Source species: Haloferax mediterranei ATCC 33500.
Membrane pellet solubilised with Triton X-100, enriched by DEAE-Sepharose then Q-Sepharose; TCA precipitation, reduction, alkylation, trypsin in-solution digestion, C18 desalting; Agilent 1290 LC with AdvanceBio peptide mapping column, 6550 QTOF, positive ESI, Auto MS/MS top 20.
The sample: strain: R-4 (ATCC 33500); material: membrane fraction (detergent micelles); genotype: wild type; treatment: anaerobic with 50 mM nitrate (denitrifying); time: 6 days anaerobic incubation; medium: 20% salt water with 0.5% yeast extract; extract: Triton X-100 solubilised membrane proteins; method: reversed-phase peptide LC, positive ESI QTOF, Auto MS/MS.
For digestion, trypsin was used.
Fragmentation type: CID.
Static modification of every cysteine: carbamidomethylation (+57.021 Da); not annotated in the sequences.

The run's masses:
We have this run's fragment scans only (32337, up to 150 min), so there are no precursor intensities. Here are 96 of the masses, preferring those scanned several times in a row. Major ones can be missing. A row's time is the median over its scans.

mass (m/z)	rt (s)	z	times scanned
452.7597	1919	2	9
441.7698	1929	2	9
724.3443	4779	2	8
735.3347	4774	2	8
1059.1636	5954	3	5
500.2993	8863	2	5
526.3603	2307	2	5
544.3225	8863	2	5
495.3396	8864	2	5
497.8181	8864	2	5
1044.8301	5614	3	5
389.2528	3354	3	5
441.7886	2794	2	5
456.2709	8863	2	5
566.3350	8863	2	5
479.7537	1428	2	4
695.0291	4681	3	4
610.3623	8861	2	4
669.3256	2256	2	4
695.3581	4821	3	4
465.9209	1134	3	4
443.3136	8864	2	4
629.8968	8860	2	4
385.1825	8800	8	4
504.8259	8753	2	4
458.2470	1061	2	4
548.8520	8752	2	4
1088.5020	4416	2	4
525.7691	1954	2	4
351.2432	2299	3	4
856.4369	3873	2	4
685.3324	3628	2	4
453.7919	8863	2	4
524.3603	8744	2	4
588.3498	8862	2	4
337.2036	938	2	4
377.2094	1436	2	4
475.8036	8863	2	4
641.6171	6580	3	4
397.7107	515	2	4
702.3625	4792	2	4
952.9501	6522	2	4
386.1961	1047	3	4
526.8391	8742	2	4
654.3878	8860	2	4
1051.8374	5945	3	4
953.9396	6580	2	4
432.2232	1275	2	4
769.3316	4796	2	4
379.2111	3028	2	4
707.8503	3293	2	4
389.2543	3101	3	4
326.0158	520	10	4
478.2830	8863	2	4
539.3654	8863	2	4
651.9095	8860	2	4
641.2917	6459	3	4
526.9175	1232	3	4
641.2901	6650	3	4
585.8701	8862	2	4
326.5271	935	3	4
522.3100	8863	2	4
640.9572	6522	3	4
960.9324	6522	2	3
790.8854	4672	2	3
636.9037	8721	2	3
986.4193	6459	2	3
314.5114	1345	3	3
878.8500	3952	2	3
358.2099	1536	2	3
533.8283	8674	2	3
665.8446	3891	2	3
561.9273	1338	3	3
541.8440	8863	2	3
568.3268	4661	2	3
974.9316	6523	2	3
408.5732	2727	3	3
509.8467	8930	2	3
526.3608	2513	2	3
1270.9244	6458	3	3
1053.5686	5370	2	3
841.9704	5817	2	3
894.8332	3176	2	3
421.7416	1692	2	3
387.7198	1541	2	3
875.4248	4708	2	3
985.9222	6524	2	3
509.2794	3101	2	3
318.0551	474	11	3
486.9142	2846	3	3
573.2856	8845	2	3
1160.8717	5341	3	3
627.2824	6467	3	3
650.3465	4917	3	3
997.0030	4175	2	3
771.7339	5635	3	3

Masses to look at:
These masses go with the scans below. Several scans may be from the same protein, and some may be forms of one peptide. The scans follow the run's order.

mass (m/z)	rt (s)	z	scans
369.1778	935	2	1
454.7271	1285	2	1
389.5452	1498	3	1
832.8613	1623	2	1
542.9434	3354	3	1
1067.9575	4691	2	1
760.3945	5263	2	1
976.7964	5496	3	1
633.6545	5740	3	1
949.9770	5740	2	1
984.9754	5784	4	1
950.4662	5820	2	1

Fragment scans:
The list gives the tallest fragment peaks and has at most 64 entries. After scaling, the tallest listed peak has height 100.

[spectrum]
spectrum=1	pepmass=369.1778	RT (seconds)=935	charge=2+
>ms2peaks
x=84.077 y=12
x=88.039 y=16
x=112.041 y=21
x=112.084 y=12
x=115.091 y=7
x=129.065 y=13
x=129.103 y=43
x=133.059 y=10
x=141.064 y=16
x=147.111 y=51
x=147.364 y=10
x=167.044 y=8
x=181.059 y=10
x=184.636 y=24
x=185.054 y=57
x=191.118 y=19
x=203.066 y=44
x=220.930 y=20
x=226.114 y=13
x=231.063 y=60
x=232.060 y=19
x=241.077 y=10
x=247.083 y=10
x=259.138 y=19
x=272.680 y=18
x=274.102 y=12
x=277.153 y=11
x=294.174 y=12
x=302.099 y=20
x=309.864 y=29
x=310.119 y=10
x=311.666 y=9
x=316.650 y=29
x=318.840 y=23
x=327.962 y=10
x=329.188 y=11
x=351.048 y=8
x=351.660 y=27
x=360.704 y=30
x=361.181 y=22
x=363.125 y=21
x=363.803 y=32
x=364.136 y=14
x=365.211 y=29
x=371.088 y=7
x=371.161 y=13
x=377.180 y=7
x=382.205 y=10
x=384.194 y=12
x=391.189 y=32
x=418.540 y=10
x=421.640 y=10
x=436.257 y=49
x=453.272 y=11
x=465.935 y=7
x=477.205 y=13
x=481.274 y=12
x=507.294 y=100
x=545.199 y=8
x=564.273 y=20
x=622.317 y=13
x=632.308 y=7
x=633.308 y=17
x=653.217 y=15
Rank 1: DDAAAFK
Certainty: probable, 85%
Protein: Photosynthetic protein synthase I (HFX_1248, I3R401)
Fragment annotation: 507.294: y5, 231.063: b2, 147.111: y1, 436.257: y4, 203.066: a2, 129.103: y1-H2O, 302.099: b3, 88.039: a1, 622.317: y6, 274.102: a3, 277.153: y2-NH3, 311.666: y6++

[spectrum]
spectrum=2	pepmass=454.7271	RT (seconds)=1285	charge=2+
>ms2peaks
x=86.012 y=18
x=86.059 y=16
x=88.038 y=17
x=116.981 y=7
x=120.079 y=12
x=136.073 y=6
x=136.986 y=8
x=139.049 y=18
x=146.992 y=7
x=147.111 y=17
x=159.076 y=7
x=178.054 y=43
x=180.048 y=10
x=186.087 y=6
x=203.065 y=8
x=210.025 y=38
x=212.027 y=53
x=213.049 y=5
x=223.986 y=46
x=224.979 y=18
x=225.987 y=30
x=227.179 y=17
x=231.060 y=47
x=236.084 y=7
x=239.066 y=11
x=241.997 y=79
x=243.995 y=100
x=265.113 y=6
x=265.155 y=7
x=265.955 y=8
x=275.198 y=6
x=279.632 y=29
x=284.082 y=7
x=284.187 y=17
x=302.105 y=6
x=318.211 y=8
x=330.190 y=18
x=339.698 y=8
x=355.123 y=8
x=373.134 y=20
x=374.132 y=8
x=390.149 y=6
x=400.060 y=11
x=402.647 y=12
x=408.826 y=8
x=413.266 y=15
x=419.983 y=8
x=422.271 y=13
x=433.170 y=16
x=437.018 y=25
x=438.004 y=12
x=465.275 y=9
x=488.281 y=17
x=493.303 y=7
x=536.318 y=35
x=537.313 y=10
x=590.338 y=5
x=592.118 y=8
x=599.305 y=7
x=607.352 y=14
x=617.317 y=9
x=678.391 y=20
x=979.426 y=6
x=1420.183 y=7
Compared with scan 1, the neutral mass is about 171.10 Da heavier. Recurring here: that scan's b2 and y1. Moved by the same mass: that scan's y4 to 607.352 (y5 here), y5 to 678.391 (y6 here).
Rank 1: DDAAAFK[+43.0058]K
Certainty: probable, 85%
Protein: Photosynthetic protein synthase I (HFX_1248, I3R401)
Fragment annotation: 231.060: b2, 536.318: y4, 678.391: y6, 373.134: b4, 88.038: a1, 147.111: y1, 607.352: y5, 120.079: imm(F), 465.275: y3, 318.211: y2, 355.123: b4-H2O, 203.065: a2, 339.698: y6++, 284.082: b3-H2O, 213.049: b2-H2O, 590.338: y5-NH3

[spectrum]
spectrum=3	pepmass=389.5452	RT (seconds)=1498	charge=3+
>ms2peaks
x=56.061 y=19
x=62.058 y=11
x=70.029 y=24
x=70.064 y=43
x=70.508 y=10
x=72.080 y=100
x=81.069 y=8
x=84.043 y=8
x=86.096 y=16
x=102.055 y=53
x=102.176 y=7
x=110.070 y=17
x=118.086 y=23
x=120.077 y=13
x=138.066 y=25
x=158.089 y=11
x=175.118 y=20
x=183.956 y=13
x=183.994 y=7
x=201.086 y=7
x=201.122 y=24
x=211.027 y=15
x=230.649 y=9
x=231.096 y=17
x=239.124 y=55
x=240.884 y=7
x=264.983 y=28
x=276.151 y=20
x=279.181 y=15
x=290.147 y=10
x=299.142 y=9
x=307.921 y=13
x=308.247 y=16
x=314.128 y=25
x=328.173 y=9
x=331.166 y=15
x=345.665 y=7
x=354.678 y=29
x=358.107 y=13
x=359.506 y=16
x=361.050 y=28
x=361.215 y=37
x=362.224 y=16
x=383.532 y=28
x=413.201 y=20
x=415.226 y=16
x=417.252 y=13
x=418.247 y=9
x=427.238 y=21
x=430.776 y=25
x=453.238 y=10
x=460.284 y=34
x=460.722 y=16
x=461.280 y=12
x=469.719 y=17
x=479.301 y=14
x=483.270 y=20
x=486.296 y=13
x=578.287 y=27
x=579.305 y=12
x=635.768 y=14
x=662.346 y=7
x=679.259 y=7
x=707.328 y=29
Rank 1: PIHETEVSVR
Certainty: probable, 95%
Protein: Photosynthetic protein synthase I (HFX_1248, I3R401)
Fragment annotation: 72.080: imm(V), 239.124: b4++, 102.055: imm(E), 70.064: imm(P), 361.215: y3, 460.284: y4, 707.328: b6, 383.532: prec-H2O+++, 578.287: b5, 175.118: y1, 110.070: imm(H), 86.096: imm(L/I), 158.089: y1-NH3, 230.649: y4++, 84.043: imm(E-H2O)

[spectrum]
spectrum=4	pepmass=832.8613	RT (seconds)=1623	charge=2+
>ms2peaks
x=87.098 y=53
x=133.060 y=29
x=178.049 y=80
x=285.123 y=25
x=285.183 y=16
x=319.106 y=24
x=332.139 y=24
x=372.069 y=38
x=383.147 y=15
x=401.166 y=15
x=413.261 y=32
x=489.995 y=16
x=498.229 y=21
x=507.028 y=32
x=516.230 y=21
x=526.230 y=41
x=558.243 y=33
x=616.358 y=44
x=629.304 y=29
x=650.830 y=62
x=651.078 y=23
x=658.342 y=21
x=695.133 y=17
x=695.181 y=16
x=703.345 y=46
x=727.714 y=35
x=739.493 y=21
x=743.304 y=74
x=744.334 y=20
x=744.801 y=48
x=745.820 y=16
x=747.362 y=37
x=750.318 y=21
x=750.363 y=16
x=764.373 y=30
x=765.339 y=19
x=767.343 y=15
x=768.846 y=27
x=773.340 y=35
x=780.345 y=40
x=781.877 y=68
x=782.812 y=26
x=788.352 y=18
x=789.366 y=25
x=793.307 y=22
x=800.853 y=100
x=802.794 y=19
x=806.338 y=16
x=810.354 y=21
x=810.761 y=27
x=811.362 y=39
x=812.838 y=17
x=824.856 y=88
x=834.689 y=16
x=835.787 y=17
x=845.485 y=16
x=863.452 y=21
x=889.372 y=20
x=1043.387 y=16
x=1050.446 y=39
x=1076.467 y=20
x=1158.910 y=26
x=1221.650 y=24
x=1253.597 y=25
Rank 1: no confident match

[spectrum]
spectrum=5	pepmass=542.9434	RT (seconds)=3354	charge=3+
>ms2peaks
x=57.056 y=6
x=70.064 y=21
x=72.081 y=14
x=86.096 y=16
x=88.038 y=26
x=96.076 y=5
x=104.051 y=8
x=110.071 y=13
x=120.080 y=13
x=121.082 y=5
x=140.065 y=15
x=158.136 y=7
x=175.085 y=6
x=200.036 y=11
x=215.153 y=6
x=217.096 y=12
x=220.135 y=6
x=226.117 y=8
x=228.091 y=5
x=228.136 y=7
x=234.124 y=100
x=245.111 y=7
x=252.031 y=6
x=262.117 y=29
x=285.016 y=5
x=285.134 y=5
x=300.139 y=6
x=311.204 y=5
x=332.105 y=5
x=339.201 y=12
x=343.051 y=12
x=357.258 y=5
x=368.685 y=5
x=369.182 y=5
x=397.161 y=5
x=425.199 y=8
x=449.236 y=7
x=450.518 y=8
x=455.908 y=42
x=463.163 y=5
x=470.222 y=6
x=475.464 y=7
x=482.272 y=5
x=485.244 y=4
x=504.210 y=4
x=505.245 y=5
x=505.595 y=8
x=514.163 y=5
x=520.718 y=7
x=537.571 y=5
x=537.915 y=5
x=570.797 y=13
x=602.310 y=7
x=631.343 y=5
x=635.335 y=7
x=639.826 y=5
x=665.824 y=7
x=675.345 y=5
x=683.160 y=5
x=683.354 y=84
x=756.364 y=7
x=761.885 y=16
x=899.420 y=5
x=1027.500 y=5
Rank 1: NFPQIQMHGGSAAIR
Certainty: probable, 90%
Protein: NifU family protein (HFX_0079, I3R0R1)
Fragment annotation: 234.124: a2, 683.354: y13++, 262.117: b2, 70.064: imm(P), 86.096: imm(L/I), 120.080: imm(F), 110.071: imm(H), 570.797: y11++, 339.201: int(PQI), 104.051: imm(M), 226.117: int(PQ), 631.343: y7, 1027.500: y10, 505.245: y10-H2O++, 397.161: int(QMH)

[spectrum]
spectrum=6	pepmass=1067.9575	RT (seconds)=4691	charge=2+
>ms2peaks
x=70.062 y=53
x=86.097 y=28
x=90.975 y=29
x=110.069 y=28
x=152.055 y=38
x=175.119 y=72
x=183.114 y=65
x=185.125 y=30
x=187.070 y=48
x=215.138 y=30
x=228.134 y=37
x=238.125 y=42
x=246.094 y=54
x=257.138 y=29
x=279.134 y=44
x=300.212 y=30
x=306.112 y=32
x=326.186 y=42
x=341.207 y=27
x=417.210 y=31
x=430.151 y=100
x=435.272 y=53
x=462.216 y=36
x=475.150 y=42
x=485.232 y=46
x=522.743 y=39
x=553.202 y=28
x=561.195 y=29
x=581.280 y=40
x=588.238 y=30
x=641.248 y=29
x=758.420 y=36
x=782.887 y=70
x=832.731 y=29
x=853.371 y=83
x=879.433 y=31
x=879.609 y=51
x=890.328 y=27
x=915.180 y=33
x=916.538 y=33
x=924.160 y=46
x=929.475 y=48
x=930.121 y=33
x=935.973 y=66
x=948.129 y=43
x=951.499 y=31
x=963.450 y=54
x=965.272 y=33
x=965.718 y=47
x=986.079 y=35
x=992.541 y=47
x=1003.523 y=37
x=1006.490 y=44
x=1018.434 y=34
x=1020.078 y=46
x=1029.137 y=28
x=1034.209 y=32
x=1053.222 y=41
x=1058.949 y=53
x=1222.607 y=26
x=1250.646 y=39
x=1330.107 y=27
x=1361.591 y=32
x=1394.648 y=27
Rank 1: EANDMNVDMDAGNWHFLR
Certainty: probable, 90%
Protein: Photosynthetic protein synthase I (HFX_1248, I3R401)
Fragment annotation: 430.151: b4, 853.371: y14++, 175.119: y1, 435.272: y3, 1058.949: prec-H2O++, 929.475: y7, 758.420: y5, 1361.591: y11, 561.195: b5, 86.097: imm(L/I), 110.069: imm(H)

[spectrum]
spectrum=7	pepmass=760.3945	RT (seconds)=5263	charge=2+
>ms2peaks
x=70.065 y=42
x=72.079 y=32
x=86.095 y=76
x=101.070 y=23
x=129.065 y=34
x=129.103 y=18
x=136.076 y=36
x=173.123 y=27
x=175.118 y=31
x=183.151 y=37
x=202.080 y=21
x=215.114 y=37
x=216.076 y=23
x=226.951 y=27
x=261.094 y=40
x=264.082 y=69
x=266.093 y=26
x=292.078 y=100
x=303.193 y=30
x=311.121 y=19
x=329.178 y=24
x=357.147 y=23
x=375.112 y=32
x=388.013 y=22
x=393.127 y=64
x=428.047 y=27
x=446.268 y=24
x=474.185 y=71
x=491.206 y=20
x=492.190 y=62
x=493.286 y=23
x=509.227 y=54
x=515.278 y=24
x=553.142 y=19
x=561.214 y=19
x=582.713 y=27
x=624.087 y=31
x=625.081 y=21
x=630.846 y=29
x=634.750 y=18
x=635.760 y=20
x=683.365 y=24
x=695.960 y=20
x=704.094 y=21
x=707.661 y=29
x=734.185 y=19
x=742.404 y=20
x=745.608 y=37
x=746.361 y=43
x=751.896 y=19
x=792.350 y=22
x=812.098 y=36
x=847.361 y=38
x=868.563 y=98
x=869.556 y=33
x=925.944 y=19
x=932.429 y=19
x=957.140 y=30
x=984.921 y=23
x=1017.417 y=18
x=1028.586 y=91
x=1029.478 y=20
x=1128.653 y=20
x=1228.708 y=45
Rank 1: CMTVCPVLISALR
Certainty: secure, 99%
Protein: Photosynthetic protein synthase I (HFX_1248, I3R401)
Fragment annotation: 292.078: b2, 868.563: y8, 1028.586: y9, 86.095: imm(L/I), 474.185: b4-H2O, 264.082: a2, 393.127: b3, 492.190: b4, 1228.708: y11, 70.065: imm(P), 375.112: b3-H2O, 72.079: imm(V), 175.118: y1, 446.268: y4

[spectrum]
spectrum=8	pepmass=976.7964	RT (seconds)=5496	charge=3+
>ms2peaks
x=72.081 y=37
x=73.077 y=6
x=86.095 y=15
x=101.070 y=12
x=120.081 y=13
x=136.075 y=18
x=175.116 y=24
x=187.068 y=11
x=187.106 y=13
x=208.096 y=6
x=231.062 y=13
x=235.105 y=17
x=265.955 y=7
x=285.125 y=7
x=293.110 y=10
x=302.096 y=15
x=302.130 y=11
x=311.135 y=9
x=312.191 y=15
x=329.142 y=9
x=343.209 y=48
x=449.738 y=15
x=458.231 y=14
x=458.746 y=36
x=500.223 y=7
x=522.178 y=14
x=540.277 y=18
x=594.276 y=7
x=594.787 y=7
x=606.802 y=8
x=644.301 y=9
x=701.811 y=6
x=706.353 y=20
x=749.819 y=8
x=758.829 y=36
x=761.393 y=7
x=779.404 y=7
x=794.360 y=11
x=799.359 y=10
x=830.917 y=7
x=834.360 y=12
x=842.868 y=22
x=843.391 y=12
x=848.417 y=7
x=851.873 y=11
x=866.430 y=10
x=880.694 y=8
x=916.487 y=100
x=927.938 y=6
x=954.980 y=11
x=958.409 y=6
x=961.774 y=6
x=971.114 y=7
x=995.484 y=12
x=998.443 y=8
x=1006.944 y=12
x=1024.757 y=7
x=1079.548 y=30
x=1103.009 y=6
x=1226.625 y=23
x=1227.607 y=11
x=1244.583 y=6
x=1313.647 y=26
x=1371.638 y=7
Rank 1: EAQIHSISEGYADDVSFYPITFDPAR
Certainty: secure, 99%
Protein: Photosynthetic protein synthase I (HFX_1248, I3R401)
Fragment annotation: 916.487: y8, 343.209: y3, 72.081: imm(V), 458.746: y8++, 758.829: b14++, 1079.548: y9, 1313.647: y11, 175.116: y1, 1226.625: y10, 842.868: b16-H2O++, 706.353: y6, 540.277: y9++, 136.075: imm(Y), 235.105: int(YA), 86.095: imm(L/I), 302.096: int(ADD), 312.191: int(PIT), 449.738: y8-H2O++, 458.231: y4, 187.106: int(VS), 120.081: imm(F), 231.062: int(DD), 101.070: imm(Q), 1006.944: b18++, 995.484: b9, 851.873: b16++, 866.430: b8, 799.359: b15-H2O++, 329.142: b3, 311.135: b3-H2O, 998.443: b18-NH3++, 749.819: b14-H2O++, 761.393: b7-H2O, 848.417: b8-H2O, 971.114: prec-NH3+++, 779.404: b7, 1103.009: b20-H2O++

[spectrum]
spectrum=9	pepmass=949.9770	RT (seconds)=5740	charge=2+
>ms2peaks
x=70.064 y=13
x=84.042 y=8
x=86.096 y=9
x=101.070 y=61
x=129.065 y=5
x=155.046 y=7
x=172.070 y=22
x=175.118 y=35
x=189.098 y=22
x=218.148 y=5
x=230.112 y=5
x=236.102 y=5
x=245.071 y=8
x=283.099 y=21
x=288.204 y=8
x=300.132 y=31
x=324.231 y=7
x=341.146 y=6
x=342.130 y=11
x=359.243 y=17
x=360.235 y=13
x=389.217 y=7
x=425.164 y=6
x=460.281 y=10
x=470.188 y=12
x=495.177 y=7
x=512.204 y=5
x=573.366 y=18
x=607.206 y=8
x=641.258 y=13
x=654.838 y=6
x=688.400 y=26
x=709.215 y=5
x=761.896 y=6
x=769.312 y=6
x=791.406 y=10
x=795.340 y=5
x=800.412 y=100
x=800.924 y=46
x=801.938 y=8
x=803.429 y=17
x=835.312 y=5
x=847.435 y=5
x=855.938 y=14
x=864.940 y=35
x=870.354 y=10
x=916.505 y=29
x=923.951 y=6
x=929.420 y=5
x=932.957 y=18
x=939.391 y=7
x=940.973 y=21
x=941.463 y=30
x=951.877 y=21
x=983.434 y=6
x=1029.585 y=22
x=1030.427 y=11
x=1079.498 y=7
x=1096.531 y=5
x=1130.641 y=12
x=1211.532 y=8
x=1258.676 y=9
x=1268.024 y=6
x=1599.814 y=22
Rank 1: GNQPDEQTLLDDLTALR
Certainty: secure, 99%
Protein: Photosynthetic protein synthase I (HFX_1248, I3R401)
Fragment annotation: 800.412: y14++, 101.070: imm(Q), 175.118: y1, 300.132: b3, 941.463: prec-NH3++, 916.505: y8, 688.400: y6, 1599.814: y14, 1029.585: y9, 172.070: b2, 283.099: b3-NH3, 940.973: prec-H2O++, 573.366: y5, 359.243: y3, 803.429: y7, 855.938: y15-NH3++, 641.258: b6, 70.064: imm(P), 1130.641: y10, 470.188: int(QPDE), 342.130: int(PDE), 791.406: y14-H2O++, 870.354: b8, 460.281: y4, 1258.676: y11, 86.096: imm(L/I), 288.204: y2, 1211.532: b11, 155.046: b2-NH3, 495.177: b5-NH3, 1079.498: b10-NH3, 341.146: int(QPD), 769.312: b7, 983.434: b9, 1096.531: b10, 512.204: b5, 230.112: int(QT)

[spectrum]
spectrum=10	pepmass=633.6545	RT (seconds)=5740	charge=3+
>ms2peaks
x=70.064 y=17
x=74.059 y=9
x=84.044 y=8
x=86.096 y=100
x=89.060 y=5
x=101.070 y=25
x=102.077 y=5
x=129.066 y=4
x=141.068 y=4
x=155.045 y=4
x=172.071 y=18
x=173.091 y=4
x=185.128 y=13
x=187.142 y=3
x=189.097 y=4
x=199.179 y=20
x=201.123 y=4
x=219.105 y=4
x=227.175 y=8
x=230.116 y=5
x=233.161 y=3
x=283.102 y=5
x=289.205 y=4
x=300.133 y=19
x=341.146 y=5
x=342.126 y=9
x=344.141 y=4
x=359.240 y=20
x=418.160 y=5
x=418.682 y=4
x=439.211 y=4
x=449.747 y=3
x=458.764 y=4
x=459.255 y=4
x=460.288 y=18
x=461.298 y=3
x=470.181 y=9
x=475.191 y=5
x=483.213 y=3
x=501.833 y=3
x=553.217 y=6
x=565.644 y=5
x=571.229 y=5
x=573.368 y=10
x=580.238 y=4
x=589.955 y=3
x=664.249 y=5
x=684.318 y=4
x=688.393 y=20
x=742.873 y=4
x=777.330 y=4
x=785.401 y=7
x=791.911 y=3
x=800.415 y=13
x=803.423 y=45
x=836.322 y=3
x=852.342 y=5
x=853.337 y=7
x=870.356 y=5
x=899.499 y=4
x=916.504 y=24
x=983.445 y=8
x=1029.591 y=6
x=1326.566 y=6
Same neutral mass as scan 9, at another charge and at about the same time. Recurring here: scan 9's y3, y4, y5, y6, y7, y8, y9 and y14++.
Rank 1: GNQPDEQTLLDDLTALR
Certainty: secure, 99%
Protein: Photosynthetic protein synthase I (HFX_1248, I3R401)
Fragment annotation: 86.096: imm(L/I), 803.423: y7, 101.070: imm(Q), 916.504: y8, 688.393: y6, 359.240: y3, 199.179: int(LL-CO), 300.133: b3, 460.288: y4, 172.071: b2, 70.064: imm(P), 185.128: int(AL), 800.415: y14++, 573.368: y5, 342.126: int(PDE), 74.059: imm(T), 84.044: imm(E-H2O), 227.175: int(LL), 983.445: b9, 853.337: b8-NH3, 785.401: y7-H2O, 1029.591: y9, 1326.566: b12, 870.356: b8, 283.102: b3-NH3, 852.342: b8-H2O, 341.146: int(QPD), 344.141: int(LDD), 742.873: y13-H2O++, 684.318: int(PDEQTL), 155.045: b2-NH3, 899.499: y8-NH3, 173.091: int(TA), 458.764: y8++, 449.747: y8-H2O++, 791.911: y14-NH3++

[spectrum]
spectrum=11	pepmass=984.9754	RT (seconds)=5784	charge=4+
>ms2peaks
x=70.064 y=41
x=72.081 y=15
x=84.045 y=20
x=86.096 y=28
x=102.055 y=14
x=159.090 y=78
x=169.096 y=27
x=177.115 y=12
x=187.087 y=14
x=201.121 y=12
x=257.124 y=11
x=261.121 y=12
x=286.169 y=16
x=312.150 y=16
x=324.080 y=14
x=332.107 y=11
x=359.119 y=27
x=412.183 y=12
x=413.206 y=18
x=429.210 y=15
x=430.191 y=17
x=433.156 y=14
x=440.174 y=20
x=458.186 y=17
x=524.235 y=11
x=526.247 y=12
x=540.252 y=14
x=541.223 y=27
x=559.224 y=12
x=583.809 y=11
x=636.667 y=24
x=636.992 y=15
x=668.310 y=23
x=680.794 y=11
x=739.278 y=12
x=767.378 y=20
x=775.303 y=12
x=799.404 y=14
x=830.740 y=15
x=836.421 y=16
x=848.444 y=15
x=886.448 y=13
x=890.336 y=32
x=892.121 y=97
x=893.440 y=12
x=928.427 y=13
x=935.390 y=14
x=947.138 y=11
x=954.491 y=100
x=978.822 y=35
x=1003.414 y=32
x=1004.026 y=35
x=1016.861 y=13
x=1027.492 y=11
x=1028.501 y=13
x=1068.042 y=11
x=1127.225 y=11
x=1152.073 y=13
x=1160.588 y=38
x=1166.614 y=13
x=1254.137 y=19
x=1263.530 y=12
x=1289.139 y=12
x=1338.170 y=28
Rank 1: ENDVTSEDLPYPAWGQQVPDVTLTDPIHETEVSVR
Certainty: probable, 90%
Protein: Photosynthetic protein synthase I (HFX_1248, I3R401)
Fragment annotation: 954.491: y17++, 892.121: y24+++, 159.090: imm(W), 70.064: imm(P), 1160.588: y21++, 1004.026: y18++, 978.822: y26+++, 1003.414: b9, 890.336: b8, 86.096: imm(L/I), 541.223: b5-H2O, 169.096: int(PA), 359.119: b3, 636.667: y17+++, 668.310: int(PAWGQQ), 440.174: b4-H2O, 84.045: imm(E-H2O), 458.186: b4, 430.191: a4, 72.081: imm(V), 429.210: int(PYPA), 848.444: y15++, 433.156: int(TSED), 102.055: a1, 540.252: int(PAWGQ), 1152.073: y21-NH3++, 1166.614: y10, 261.121: int(PY), 775.303: b7, 201.121: int(VT), 1263.530: b11, 1289.139: y23++, 332.107: int(SED), 1068.042: y19++, 257.124: int(QQ), 583.809: y10++

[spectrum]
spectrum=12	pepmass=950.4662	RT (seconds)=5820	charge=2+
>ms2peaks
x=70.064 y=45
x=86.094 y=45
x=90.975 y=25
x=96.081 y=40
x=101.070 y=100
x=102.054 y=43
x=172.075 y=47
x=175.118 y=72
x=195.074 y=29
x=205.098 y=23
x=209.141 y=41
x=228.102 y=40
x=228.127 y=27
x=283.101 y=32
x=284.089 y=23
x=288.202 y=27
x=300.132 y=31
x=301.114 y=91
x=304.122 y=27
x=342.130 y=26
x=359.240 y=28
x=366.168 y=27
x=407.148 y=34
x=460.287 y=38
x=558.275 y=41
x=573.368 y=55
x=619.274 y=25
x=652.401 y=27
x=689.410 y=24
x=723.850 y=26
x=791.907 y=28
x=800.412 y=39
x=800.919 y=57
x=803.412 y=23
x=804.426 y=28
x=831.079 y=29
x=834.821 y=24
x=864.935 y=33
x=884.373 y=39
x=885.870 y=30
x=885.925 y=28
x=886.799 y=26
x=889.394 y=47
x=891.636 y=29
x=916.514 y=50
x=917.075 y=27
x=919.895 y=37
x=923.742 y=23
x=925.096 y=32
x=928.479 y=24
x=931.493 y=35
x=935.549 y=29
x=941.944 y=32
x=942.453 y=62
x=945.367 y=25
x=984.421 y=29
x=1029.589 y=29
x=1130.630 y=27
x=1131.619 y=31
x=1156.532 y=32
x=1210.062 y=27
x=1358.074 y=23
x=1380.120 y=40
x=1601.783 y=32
Relative to scan 10, the neutral mass is about 0.98 Da heavier. Shared peaks include that scan's b2, y3, y4, y5, y7, y8, y9 and y14++. Moved by the same mass: that scan's b3 to 301.114, b9 to 984.421.
Rank 1: GNQ[+0.9840]PDEQTLLDDLTALR
Certainty: probable, 85%
Alternative assignments: GN[+0.9840]QPDEQTLLDDLTALR - outside chance, 10%
Too few site-determining ions to place the modification firmly.
Protein: Photosynthetic protein synthase I (HFX_1248, I3R401)
Fragment annotation under the best match: 101.070: imm(Q), 301.114: b3, 175.118: y1, 942.453: prec-NH3++ isotope, 800.919: y14++ isotope, 573.368: y5, 916.514: y8, 172.075: b2, 86.094: imm(L/I), 70.064: imm(P), 102.054: imm(E), 800.412: y14++, 460.287: y4, 864.935: y15++, 283.101: b3-H2O, 941.944: prec-NH3++, 1029.589: y9, 984.421: b9, 791.907: y14-NH3++, 359.240: y3, 288.202: y2, 1130.630: y10, 342.130: int(Q[+0.9840]PD), 803.412: y7, 284.089: b3-NH3

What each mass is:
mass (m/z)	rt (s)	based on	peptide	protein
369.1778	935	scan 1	DDAAAFK	Photosynthetic protein synthase I (I3R401)
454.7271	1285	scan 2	DDAAAFK[+43.0058]K	Photosynthetic protein synthase I (I3R401)
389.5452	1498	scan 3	PIHETEVSVR	Photosynthetic protein synthase I (I3R401)
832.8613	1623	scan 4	unlabelled	-
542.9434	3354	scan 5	NFPQIQMHGGSAAIR	NifU family protein (I3R0R1)
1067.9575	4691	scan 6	EANDMNVDMDAGNWHFLR	Photosynthetic protein synthase I (I3R401)
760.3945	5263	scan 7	CMTVCPVLISALR	Photosynthetic protein synthase I (I3R401)
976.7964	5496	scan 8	EAQIHSISEGYADDVSFYPITFDPAR	Photosynthetic protein synthase I (I3R401)
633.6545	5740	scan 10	GNQPDEQTLLDDLTALR	Photosynthetic protein synthase I (I3R401)
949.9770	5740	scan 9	GNQPDEQTLLDDLTALR	Photosynthetic protein synthase I (I3R401)
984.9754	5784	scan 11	ENDVTSEDLPYPAWGQQVPDVTLTDPIHETEVSVR	Photosynthetic protein synthase I (I3R401)
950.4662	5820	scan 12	GNQ[+0.9840]PDEQTLLDDLTALR (site uncertain)	Photosynthetic protein synthase I (I3R401)

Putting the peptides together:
- Scans 1, 2, 3, 6, 7, 8, 9, 10, 11 and 12: 8 peptides of Photosynthetic protein synthase I (HFX_1248, I3R401). These scans cover residues 39-73, 88-152 and 205-221 of its 223 residues.